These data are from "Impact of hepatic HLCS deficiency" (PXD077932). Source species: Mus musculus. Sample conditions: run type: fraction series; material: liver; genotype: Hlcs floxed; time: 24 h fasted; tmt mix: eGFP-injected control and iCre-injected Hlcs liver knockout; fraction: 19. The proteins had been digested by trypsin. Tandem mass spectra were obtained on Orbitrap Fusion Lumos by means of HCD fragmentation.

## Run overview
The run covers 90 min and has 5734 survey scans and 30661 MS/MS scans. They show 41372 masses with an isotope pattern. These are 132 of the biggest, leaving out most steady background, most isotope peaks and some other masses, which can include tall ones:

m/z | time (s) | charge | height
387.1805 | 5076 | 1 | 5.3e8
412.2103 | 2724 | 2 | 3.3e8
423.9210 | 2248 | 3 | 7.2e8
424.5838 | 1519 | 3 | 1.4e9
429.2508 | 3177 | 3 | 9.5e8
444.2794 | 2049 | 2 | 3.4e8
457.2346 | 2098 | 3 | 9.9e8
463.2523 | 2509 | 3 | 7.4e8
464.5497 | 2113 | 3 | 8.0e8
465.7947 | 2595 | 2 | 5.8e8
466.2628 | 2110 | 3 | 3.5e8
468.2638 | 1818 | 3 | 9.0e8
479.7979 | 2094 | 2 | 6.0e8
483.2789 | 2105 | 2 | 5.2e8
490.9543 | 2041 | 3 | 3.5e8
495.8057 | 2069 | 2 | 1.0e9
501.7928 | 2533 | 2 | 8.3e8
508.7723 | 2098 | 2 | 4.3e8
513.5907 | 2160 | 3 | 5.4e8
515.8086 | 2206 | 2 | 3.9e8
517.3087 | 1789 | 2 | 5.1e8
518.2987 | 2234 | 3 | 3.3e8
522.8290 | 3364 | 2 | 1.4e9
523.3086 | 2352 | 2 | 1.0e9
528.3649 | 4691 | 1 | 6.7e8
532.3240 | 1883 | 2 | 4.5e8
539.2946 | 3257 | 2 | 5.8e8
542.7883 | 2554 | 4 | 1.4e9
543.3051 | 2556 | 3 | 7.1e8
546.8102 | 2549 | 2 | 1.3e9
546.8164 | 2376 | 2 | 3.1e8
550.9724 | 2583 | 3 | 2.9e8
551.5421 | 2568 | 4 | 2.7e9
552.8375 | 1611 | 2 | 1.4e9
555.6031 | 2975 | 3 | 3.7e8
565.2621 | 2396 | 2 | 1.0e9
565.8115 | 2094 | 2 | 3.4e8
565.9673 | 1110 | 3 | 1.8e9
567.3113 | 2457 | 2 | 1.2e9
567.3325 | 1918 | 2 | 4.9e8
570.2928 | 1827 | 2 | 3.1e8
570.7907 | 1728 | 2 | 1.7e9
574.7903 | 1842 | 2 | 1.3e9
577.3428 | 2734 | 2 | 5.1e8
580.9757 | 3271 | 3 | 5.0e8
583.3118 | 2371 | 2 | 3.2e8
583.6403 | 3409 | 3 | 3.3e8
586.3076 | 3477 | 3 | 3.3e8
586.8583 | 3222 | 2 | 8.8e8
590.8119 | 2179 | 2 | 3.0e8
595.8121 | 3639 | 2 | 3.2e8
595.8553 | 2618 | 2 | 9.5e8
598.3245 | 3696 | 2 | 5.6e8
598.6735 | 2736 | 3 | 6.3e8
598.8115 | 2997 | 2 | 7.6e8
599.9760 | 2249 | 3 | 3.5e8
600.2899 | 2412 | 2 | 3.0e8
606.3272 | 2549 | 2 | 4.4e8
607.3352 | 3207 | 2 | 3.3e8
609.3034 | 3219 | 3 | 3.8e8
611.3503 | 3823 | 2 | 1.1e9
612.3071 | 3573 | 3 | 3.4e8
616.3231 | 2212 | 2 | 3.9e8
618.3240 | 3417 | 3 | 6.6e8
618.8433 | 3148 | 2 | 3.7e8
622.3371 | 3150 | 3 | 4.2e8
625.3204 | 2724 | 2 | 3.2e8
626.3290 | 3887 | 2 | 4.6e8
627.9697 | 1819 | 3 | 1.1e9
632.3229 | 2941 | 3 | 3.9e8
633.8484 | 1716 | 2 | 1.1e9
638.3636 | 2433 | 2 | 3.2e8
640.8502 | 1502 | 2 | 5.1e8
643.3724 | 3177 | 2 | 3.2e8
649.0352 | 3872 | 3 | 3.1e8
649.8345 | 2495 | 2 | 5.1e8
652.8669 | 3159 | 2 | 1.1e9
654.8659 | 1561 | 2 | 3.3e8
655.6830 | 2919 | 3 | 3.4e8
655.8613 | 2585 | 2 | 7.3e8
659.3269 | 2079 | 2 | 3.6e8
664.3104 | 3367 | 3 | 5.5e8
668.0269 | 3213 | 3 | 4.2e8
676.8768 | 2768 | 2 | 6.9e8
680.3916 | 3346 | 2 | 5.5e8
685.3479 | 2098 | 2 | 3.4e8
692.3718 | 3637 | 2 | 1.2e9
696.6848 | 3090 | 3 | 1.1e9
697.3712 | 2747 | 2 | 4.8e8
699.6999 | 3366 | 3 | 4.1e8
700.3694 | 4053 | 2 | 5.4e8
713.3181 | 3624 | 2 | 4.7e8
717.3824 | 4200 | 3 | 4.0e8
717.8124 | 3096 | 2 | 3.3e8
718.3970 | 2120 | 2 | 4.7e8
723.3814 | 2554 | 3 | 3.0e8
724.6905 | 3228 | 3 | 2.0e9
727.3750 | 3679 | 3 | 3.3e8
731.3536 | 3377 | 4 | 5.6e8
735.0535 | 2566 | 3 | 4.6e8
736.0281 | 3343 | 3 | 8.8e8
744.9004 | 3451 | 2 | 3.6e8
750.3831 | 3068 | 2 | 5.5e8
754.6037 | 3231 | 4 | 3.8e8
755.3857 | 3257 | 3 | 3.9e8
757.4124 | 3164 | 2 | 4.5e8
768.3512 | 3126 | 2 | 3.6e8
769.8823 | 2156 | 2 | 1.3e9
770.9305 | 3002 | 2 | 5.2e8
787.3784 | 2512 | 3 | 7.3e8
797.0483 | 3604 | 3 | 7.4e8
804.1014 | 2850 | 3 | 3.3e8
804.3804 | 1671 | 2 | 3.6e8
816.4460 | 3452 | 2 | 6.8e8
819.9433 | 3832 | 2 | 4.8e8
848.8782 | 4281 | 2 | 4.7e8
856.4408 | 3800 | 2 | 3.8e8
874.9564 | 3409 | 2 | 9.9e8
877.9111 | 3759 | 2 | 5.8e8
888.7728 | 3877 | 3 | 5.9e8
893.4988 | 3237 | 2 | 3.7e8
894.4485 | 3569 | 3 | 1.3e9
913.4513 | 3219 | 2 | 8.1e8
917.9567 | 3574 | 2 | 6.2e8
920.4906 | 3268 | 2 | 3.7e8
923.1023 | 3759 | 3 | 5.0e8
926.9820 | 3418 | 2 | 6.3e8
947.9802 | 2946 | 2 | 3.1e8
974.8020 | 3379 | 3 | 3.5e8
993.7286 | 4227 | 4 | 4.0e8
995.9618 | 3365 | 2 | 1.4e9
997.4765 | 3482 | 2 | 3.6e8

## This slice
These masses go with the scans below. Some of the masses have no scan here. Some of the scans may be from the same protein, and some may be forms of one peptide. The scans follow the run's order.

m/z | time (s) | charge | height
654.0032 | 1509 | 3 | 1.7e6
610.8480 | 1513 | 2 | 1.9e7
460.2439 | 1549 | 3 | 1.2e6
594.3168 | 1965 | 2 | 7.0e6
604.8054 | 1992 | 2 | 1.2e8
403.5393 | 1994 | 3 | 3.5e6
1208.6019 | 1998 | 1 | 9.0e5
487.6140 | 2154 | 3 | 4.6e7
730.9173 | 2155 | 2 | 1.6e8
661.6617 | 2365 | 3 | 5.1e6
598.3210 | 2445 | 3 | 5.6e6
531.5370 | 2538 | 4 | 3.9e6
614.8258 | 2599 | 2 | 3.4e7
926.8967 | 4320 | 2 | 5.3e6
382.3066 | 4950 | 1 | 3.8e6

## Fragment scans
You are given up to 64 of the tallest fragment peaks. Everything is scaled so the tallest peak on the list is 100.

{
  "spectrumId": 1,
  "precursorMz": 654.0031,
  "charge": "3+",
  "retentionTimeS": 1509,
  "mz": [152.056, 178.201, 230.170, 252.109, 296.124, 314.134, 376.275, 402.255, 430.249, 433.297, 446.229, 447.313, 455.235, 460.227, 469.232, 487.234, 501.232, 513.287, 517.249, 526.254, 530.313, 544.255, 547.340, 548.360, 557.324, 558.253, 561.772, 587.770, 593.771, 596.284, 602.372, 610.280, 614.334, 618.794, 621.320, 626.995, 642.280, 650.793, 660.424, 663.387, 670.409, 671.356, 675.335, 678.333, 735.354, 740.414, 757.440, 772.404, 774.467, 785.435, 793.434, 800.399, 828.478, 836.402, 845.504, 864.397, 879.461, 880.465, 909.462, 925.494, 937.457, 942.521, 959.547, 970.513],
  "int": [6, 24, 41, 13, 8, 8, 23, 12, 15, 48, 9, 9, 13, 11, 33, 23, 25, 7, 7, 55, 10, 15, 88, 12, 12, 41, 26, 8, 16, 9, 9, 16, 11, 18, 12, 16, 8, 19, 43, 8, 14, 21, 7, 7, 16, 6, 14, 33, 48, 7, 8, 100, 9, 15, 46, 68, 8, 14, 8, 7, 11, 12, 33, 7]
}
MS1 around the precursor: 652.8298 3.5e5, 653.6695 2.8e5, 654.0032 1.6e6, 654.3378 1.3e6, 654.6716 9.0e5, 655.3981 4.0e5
Ions assigned:
y1+ +K(+229.16) 376.275
y2+ +G 433.297
y3+ +N 547.340
y4+ +L 660.424
y5+ +N 774.467
y6+ +A 845.504
y7+ +N 959.547
b2+ +(+229.16)-AE 430.249
b4+ +M(+15.99)T 678.333
b5+ +G 735.354
b6+ +E 864.397
b7++ +H 501.232
b8++ +N 558.253
b9++ +A 593.771
b10++ +N 650.793
y3-NH3+ 530.313
y5-NH3+ 757.440
y6-NH3+ 828.478
y7-NH3+ 942.521
b3-CH4SO+ 513.287
b4-CH4SO+ 614.334
b5-CH4SO+ 671.356
b6-CH4SO+ 800.399
b7-CH4SO+ 937.457
b10-NH3++ 642.280
a2+ 402.255
a6+ 836.402
internal HN 252.109
whole tag 230.170
Peptide matches:
* (+229.16)-AEM(+15.99)TGEHNANLNGK(+229.16)	near certain, 99%
From: Apolipoprotein B-100 (Apob, E9Q414)

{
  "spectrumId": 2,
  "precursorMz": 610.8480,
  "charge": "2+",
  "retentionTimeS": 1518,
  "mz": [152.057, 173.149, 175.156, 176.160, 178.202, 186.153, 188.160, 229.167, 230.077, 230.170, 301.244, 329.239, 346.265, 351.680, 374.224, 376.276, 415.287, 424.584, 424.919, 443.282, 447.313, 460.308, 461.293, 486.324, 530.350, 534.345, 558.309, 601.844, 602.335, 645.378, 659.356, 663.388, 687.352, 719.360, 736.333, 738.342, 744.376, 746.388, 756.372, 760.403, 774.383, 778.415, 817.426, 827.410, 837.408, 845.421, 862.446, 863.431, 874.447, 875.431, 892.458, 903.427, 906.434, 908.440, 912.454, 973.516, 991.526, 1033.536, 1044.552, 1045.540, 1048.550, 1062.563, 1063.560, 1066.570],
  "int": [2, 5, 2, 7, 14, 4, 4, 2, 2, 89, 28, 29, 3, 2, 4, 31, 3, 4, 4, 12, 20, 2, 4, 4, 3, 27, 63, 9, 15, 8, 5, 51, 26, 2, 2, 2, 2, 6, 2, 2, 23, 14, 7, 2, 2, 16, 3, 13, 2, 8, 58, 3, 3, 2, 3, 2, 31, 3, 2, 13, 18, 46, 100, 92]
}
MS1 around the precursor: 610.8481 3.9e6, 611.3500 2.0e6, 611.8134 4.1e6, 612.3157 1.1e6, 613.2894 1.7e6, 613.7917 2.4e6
Ions assigned:
y1+ +K(+229.16) 376.276
y2+ +A 447.313
y3+ +S 534.345
y4+ +E 663.388
y5+ +D 778.415
y6+ +N 892.458
b1+ +(+229.16)-V 329.239
b2+ +N 443.282
b3+ +D 558.309
b4+ +E 687.352
b5+ +S 774.383
b6+ +A 845.421
y4-H2O+ 645.378
y5-H2O+ 760.403
y6-H2O+ 874.447
y6-NH3+ 875.431
b5-H2O+ 756.372
b6-H2O+ 827.410
a1+ 301.244
a2+ 415.287
a4+ 659.356
a5+ 746.388
a6+ 817.426
parent-H2O++ 601.844
parent-NH3++ 602.335
internal ND 230.077
whole tag 230.170
Peptide matches:
* (+229.16)-VNDESAK(+229.16)	near certain, 99%
From: Apolipoprotein B-100 (Apob, E9Q414)

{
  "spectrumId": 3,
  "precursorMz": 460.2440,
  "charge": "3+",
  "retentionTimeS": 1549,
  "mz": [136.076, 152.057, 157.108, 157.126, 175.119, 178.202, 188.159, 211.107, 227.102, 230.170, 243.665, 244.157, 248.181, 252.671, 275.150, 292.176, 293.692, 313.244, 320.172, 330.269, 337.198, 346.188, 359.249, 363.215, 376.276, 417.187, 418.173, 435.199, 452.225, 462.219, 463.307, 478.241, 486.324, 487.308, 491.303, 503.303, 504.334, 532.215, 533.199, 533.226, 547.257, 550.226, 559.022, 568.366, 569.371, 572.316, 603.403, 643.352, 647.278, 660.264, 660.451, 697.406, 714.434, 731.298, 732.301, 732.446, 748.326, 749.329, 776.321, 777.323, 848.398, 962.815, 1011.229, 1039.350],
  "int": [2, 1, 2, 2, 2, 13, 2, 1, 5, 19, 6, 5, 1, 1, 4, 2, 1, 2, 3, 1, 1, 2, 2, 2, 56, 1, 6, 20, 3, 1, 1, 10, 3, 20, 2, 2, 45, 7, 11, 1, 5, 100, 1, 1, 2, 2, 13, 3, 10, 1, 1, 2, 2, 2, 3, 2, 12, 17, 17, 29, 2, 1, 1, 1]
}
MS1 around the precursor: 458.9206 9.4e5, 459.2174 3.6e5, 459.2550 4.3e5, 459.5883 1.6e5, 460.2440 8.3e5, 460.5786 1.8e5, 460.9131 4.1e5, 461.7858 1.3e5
Ions assigned:
y1+ +K(+229.16) 376.276
y2+ +Q 504.334
y2++ 252.671
y3+ +V 603.403
y4+ +E 732.446
b2+ +RY 320.172
b3+ +D 435.199
b4+ +D 550.226
b5+ +P 647.278
b6+ +E 776.321
y1-NH3+ 359.249
y2-H2O+ 486.324
y2-NH3+ 487.308
y2-NH3++ 244.157
y3-NH3++ 293.692
y4-H2O+ 714.434
b3-H2O+ 417.187
b3-NH3+ 418.173
b4-H2O+ 532.215
b4-NH3+ 533.199
a2+ 292.176
a6+ 748.326
internal PE 227.102
imm Y 136.076
whole tag 230.170
Peptide matches:
* RYDDPEVQK(+229.16)	near certain, 99%
From: Stress-70 protein, mitochondrial (Hspa9, P38647)

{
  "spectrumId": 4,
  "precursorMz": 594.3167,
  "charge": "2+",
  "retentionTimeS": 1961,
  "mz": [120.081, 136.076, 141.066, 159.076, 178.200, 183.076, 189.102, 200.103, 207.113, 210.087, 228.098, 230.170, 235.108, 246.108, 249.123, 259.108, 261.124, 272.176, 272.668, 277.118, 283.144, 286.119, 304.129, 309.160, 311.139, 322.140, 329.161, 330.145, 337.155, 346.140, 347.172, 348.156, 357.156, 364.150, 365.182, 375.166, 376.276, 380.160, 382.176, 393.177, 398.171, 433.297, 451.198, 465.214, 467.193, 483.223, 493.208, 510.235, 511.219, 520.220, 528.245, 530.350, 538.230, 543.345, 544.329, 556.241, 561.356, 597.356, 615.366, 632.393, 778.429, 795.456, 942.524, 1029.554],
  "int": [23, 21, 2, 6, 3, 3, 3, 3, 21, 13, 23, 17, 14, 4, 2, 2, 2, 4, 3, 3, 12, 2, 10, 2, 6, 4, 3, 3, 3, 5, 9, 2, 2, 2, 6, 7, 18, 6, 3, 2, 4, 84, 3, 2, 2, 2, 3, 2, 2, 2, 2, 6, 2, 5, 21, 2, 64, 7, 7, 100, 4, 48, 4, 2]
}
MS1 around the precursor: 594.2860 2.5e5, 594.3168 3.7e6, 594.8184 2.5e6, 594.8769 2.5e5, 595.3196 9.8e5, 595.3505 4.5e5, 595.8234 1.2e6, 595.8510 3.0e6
Ions assigned:
y1+ +K(+229.16) 376.276
y2+ +G 433.297
y3+ +Q 561.356
y4+ +A 632.393
y5+ +Y 795.456
y6+ +F 942.524
y7+ +S 1029.554
b2+ +AS 159.076
b3+ +S 246.108
b4+ +F 393.177
b5+ +Y 556.241
y3-H2O+ 543.345
y3-NH3+ 544.329
y4-NH3+ 615.366
y5-NH3+ 778.429
b2-H2O+ 141.066
b3-H2O+ 228.098
b4-H2O+ 375.166
b5-H2O+ 538.230
a4+ 365.182
a5+ 528.245
internal AQ 200.103
internal SF-CO 207.113
internal SF 235.108
internal FY-CO 283.144
internal SSF-H2O 304.129
internal FY 311.139
internal SSF 322.140
internal SFY-H2O 380.160
internal FYA 382.176
internal SFY 398.171
internal FYAQ 510.235
imm F 120.081
imm Y 136.076
whole tag 230.170
Peptide matches:
* ASSFYAQGK(+229.16)	near certain, 99%
From: Apolipoprotein B-100 (Apob, E9Q414)

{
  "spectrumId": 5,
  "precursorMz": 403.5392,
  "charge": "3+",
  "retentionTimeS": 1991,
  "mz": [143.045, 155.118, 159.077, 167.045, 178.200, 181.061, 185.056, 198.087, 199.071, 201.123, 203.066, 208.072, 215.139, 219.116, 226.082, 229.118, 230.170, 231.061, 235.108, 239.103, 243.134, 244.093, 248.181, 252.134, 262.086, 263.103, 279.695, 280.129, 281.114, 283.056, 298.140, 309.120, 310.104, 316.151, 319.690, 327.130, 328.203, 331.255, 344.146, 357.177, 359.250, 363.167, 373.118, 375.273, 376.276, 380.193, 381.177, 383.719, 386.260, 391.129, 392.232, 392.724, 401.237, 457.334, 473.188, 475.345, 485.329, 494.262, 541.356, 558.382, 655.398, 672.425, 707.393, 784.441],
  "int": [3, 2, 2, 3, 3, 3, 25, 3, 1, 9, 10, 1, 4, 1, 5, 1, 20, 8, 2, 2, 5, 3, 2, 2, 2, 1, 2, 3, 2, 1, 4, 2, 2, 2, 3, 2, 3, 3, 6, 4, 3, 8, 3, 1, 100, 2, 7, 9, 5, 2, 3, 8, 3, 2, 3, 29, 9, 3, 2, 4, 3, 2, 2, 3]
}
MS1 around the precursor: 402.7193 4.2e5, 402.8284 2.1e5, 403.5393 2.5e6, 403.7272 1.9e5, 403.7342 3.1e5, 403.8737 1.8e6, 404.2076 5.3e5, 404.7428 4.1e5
Ions assigned:
y1+ +K(+229.16) 376.276
y2+ +V 475.345
b2+ +DD 231.061
b3+ +I 344.146
b4+ +E 473.188
y1-NH3+ 359.250
y2-H2O+ 457.334
y3-CH4SO+ 558.382
y4-CH4SO+ 672.425
a2+ 203.066
a3+ 316.151
internal DI-CO 201.123
internal IE-CO 215.139
internal EN-H2O 226.082
internal DI 229.118
internal IE 243.134
internal EN 244.093
internal NM(+15.99) 262.086
internal IEN 357.177
internal ENM(+15.99)-H2O 373.118
internal ENM(+15.99) 391.129
whole tag 230.170
Peptide matches:
* DDIENM(+15.99)VK(+229.16)	near certain, 99%
From: Stress-70 protein, mitochondrial (Hspa9, P38647)

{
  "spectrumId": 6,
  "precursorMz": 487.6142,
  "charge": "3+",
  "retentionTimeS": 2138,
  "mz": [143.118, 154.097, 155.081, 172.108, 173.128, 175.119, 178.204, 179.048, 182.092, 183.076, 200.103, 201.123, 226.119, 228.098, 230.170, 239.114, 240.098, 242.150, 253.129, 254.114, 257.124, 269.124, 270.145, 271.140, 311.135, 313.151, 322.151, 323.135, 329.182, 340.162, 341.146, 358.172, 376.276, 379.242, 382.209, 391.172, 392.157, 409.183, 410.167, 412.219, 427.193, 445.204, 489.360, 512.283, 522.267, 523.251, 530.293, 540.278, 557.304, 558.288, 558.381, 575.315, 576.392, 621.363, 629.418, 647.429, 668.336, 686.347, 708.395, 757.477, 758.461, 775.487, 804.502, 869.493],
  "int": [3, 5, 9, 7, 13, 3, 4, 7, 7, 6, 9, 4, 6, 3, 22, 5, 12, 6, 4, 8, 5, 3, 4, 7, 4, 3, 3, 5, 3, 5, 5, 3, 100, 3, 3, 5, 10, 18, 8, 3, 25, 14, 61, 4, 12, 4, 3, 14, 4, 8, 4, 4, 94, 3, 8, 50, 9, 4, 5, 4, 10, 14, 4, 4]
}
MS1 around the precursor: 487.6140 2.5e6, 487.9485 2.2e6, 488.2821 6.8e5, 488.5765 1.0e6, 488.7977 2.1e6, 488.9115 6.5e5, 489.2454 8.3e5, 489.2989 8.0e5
Ions assigned:
y1+ +K(+229.16) 376.276
y2+ +L 489.360
y3+ +S 576.392
y4+ +A 647.429
y5+ +Q 775.487
b2+ +QA 200.103
b3+ +A 271.140
b4+ +S 358.172
b5+ +S 445.204
b6+ +L 558.288
b7+ +Q 686.347
y3-H2O+ 558.381
y4-H2O+ 629.418
y5-H2O+ 757.477
y5-NH3+ 758.461
y5-H2O++ 379.242
b2-H2O+ 182.092
b2-NH3+ 183.076
b3-H2O+ 253.129
b3-NH3+ 254.114
b4-H2O+ 340.162
b4-NH3+ 341.146
b5-H2O+ 427.193
b6-H2O+ 540.278
b7-H2O+ 668.336
a2+ 172.108
a6+ 530.293
internal SL-CO 173.128
internal SL 201.123
internal LQ 242.150
internal QQ 257.124
internal SLQ 329.182
whole tag 230.170
Peptide matches:
* QAASSLQQASLK(+229.16)	near certain, 99%
From: Stress-70 protein, mitochondrial (Hspa9, P38647)

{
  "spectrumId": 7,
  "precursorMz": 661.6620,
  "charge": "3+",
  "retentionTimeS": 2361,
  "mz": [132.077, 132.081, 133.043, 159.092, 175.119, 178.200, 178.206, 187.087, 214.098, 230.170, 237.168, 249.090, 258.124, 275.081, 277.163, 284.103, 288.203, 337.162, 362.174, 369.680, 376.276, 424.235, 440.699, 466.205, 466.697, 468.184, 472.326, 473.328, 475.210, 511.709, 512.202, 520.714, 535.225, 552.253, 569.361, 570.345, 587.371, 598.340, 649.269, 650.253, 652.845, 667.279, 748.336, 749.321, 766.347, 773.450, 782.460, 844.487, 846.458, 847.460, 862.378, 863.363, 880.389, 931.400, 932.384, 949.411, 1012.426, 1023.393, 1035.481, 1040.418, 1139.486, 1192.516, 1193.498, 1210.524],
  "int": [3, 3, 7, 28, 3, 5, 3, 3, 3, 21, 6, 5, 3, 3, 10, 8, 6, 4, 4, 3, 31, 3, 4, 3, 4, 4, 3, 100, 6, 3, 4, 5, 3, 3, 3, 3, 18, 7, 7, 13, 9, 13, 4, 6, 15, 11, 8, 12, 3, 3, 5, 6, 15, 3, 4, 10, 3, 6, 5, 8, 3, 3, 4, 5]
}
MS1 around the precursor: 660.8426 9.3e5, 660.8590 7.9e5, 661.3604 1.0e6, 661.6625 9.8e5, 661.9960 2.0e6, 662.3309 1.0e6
Ions assigned:
y1+ +K(+229.16) 376.276
y2+ +P 473.328
y2++ 237.168
y3+ +N 587.371
y4+ +W 773.450
y5+ +A 844.487
b3+ +QAH 337.162
b5+ +SQ 552.253
b6+ +D 667.279
b7+ +V 766.347
b8+ +N 880.389
b8++ 440.699
b9+ +C(+57.02) 1040.418
b9++ 520.714
b10+ +V 1139.486
b11+ +A 1210.524
y3-H2O+ 569.361
y3-NH3+ 570.345
b5-NH3+ 535.225
b6-H2O+ 649.269
b6-NH3+ 650.253
b7-H2O+ 748.336
b7-NH3+ 749.321
b8-H2O+ 862.378
b8-NH3+ 863.363
b9-NH3+ 1023.393
b9-H2O++ 511.709
b9-NH3++ 512.202
b11-H2O+ 1192.516
b11-NH3+ 1193.498
a9+ 1012.426
internal AW 258.124
internal NC(+57.02) 275.081
internal HSQD 468.184
imm C(cam) 133.043
imm W 159.092
whole tag 230.170
Peptide matches:
* QAHSQDVNC(+57.02)VAWNPK(+229.16)	near certain, 99%
From: Probable cytosolic iron-sulfur protein assembly protein CIAO1 (Ciao1, Q99KN2)

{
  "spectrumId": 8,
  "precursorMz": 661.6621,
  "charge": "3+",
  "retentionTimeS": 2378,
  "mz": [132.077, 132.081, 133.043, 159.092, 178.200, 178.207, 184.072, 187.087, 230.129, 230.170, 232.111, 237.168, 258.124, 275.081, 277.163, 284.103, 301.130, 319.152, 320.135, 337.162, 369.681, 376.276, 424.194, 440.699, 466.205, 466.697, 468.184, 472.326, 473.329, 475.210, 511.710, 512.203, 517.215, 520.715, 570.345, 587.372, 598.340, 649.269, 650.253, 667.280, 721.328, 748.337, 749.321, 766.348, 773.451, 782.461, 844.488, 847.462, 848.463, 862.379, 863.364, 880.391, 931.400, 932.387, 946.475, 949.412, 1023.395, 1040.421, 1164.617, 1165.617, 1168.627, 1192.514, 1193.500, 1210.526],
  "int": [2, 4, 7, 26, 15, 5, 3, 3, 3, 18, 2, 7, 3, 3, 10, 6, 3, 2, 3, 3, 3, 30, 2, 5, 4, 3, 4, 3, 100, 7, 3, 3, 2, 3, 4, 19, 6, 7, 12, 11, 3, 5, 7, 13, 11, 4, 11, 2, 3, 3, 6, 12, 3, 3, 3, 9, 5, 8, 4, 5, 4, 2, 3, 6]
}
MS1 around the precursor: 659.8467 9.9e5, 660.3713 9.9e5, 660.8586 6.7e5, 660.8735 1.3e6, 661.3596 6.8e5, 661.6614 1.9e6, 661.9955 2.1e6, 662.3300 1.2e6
The same precursor as scan 7 and at about the same time. The peaks in common include that scan's b9++, b11+, y1+, y2+, y2++, y3+, y4+ and y5+.
Ions assigned:
y1+ +K(+229.16) 376.276
y2+ +P 473.329
y2++ 237.168
y3+ +N 587.372
y4+ +W 773.451
y5+ +A 844.488
b3+ +QAH 337.162
b4+ +S 424.194
b6+ +QD 667.280
b7+ +V 766.348
b8+ +N 880.391
b8++ 440.699
b9+ +C(+57.02) 1040.421
b9++ 520.715
b11+ +VA 1210.526
y3-NH3+ 570.345
b3-H2O+ 319.152
b3-NH3+ 320.135
b6-H2O+ 649.269
b6-NH3+ 650.253
b7-H2O+ 748.337
b7-NH3+ 749.321
b8-H2O+ 862.379
b8-NH3+ 863.364
b9-NH3+ 1023.395
b9-H2O++ 511.710
b9-NH3++ 512.203
b11-H2O+ 1192.514
b11-NH3+ 1193.500
internal AW-CO 230.129
internal AW 258.124
internal NC(+57.02) 275.081
internal WN 301.130
internal HSQD 468.184
imm C(cam) 133.043
imm W 159.092
whole tag 230.170
Peptide matches:
* QAHSQDVNC(+57.02)VAWNPK(+229.16)	near certain, 99%
From: Probable cytosolic iron-sulfur protein assembly protein CIAO1 (Ciao1, Q99KN2)

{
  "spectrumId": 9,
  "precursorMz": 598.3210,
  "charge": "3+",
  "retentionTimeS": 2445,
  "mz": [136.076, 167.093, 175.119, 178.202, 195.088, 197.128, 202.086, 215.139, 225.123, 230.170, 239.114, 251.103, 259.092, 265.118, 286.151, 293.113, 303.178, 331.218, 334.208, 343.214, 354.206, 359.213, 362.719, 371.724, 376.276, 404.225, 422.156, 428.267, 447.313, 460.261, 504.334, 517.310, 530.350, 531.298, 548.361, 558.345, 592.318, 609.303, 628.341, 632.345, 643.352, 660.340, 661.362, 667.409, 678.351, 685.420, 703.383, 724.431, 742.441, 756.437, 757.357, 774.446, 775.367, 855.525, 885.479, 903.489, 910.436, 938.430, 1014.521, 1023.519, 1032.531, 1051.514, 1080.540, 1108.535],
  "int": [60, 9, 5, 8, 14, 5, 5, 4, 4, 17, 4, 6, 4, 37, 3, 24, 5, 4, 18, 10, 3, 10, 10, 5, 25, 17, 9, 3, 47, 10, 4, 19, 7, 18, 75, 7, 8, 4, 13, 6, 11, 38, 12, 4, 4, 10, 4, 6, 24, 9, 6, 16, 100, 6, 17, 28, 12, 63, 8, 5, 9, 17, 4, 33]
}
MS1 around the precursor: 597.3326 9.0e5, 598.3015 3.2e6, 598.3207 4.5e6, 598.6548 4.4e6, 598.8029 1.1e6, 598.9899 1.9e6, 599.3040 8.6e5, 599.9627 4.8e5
Ions assigned:
y1+ +K(+229.16) 376.276
y2+ +A 447.313
y3+ +T 548.361
y4+ +H 685.420
y4++ 343.214
y5+ +G 742.441
y5++ 371.724
y6+ +L 855.525
y6++ 428.267
b1+ +(+229.16)-E 359.213
b2+ +T 460.261
b3+ +A 531.298
b4+ +E 660.340
b5+ +N(+0.98) 775.367
b6+ +Y 938.430
b7+ +L 1051.514
b8+ +G 1108.535
y3-H2O+ 530.350
y4-H2O+ 667.409
y4-H2O++ 334.208
y5-H2O+ 724.431
y5-H2O++ 362.719
b5-H2O+ 757.357
a1+ 331.218
a4+ 632.345
a6+ 910.436
a7+ 1023.519
a8+ 1080.540
parent-H2O+++ 592.318
internal GH-CO 167.093
internal GH 195.088
internal HT 239.114
imm Y 136.076
whole tag 230.170
Peptide matches:
* (+229.16)-ETAEN(+0.98)YLGHTAK(+229.16)	near certain, 99%
From: Stress-70 protein, mitochondrial (Hspa9, P38647)

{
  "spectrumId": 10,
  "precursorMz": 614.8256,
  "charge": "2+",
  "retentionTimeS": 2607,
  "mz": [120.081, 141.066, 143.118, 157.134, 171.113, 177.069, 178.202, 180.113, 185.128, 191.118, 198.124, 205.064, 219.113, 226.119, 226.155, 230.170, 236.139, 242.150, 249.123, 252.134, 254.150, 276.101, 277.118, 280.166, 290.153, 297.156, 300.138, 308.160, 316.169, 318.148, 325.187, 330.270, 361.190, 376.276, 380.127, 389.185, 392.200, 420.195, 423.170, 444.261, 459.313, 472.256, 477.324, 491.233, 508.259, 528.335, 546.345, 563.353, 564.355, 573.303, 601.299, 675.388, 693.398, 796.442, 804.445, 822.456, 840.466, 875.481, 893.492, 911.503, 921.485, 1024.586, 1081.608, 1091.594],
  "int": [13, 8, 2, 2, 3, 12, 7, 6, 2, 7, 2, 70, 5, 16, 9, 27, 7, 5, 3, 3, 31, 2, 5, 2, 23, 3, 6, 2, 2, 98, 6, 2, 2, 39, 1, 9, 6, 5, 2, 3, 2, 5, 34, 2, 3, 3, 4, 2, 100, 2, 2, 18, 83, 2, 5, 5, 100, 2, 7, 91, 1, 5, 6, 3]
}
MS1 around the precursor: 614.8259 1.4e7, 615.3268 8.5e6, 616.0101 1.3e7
Ions assigned:
y1+ +K(+229.16) 376.276
y2+ +T 477.324
y3+ +S 564.355
y4+ +E 693.398
y5+ +F 840.466
y6+ +A 911.503
y7+ +L 1024.586
y8+ +G 1081.608
b2+ +M(+15.99)G 205.064
b3+ +L 318.148
b4+ +A 389.185
y2-H2O+ 459.313
y3-H2O+ 546.345
y4-H2O+ 675.388
y5-H2O+ 822.456
y6-H2O+ 893.492
b2-CH4SO+ 141.066
b3-CH4SO+ 254.150
b3-H2O+ 300.138
b4-CH4SO+ 325.187
b5-CH4SO+ 472.256
b6-CH4SO+ 601.299
a2+ 177.069
a3+ 290.153
a4+ 361.190
internal GL-CO 143.118
internal LA-CO 157.134
internal GL 171.113
internal LA 185.128
internal AF-CO 191.118
internal AF 219.113
internal GLA 242.150
internal FE-CO 249.123
internal FE 277.118
imm F 120.081
whole tag 230.170
Peptide matches:
* M(+15.99)GLAFESTK(+229.16)	near certain, 99%
From: Apolipoprotein B-100 (Apob, E9Q414)

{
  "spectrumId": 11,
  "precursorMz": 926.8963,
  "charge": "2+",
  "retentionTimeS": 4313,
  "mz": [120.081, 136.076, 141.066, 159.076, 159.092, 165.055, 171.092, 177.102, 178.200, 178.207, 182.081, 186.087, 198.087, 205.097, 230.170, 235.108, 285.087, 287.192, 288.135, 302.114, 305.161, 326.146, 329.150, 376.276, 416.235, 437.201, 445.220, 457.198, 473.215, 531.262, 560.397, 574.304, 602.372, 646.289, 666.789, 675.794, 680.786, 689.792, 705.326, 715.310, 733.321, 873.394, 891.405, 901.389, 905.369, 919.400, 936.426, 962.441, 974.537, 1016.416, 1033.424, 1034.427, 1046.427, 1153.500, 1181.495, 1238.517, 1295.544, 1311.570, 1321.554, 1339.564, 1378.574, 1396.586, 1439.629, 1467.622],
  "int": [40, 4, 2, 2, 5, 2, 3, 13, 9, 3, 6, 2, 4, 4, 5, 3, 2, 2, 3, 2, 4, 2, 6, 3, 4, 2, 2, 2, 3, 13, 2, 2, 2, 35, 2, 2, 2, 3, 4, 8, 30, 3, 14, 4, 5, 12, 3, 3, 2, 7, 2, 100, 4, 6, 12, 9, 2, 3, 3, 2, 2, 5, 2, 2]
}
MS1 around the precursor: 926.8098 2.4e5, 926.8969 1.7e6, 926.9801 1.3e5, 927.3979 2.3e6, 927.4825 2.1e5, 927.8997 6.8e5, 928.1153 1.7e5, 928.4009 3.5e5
Ions assigned:
y1+ +Y 182.081
y2+ +F 329.150
b1+ +(+229.16)-G 287.192
b2+ +E 416.235
b3+ +D 531.262
b4+ +D 646.289
b5+ +S 733.321
b6+ +W 919.400
b7+ +D 1034.427
b8+ +F 1181.495
b9+ +G 1238.517
b10+ +T 1339.564
b11+ +G 1396.586
b12+ +A 1467.622
b5-H2O+ 715.310
b6-H2O+ 901.389
b7-H2O+ 1016.416
b10-H2O+ 1321.554
b11-H2O+ 1378.574
a5+ 705.326
a6+ 891.405
a8+ 1153.500
a10+ 1311.570
a12+ 1439.629
internal GT-H2O 141.066
internal GT 159.076
internal FG-CO 177.102
internal GAG 186.087
internal FG 205.097
internal WD 302.114
imm F 120.081
imm Y 136.076
imm W 159.092
whole tag 230.170
Peptide matches:
* (+229.16)-GEDDSWDFGTGAGFY	near certain, 99%
From: S-formylglutathione hydrolase (Esd, Q9R0P3)

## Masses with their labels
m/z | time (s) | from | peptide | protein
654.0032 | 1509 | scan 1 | (+229.16)-AEM(+15.99)TGEHNANLNGK(+229.16) | Apob
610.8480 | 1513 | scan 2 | (+229.16)-VNDESAK(+229.16) | Apob
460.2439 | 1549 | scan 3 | RYDDPEVQK(+229.16) | Hspa9
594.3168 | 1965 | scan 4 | ASSFYAQGK(+229.16) | Apob
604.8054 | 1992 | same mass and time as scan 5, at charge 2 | DDIENM(+15.99)VK(+229.16) | Hspa9
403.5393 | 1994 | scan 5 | DDIENM(+15.99)VK(+229.16) | Hspa9
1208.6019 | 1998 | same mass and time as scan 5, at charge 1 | DDIENM(+15.99)VK(+229.16) | Hspa9
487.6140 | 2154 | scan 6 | QAASSLQQASLK(+229.16) | Hspa9
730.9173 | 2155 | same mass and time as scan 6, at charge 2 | QAASSLQQASLK(+229.16) | Hspa9
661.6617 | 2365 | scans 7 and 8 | QAHSQDVNC(+57.02)VAWNPK(+229.16) | Ciao1
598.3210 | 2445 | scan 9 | (+229.16)-ETAEN(+0.98)YLGHTAK(+229.16) | Hspa9
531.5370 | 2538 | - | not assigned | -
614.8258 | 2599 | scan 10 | M(+15.99)GLAFESTK(+229.16) | Apob
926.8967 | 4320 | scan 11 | (+229.16)-GEDDSWDFGTGAGFY | Esd
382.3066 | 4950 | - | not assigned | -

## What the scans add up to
- Scans 1, 2, 4 and 10: 4 peptides of Apolipoprotein B-100 (Apob, E9Q414). These scans cover residues 306-314, 1079-1085, 1492-1500 and 3009-3022 of its 4505 residues.
- Scans 3, 5, 6 and 9: 4 peptides of Stress-70 protein, mitochondrial (Hspa9, P38647). These scans cover residues 127-135, 176-187, 556-563 and 635-646 of its 679 residues.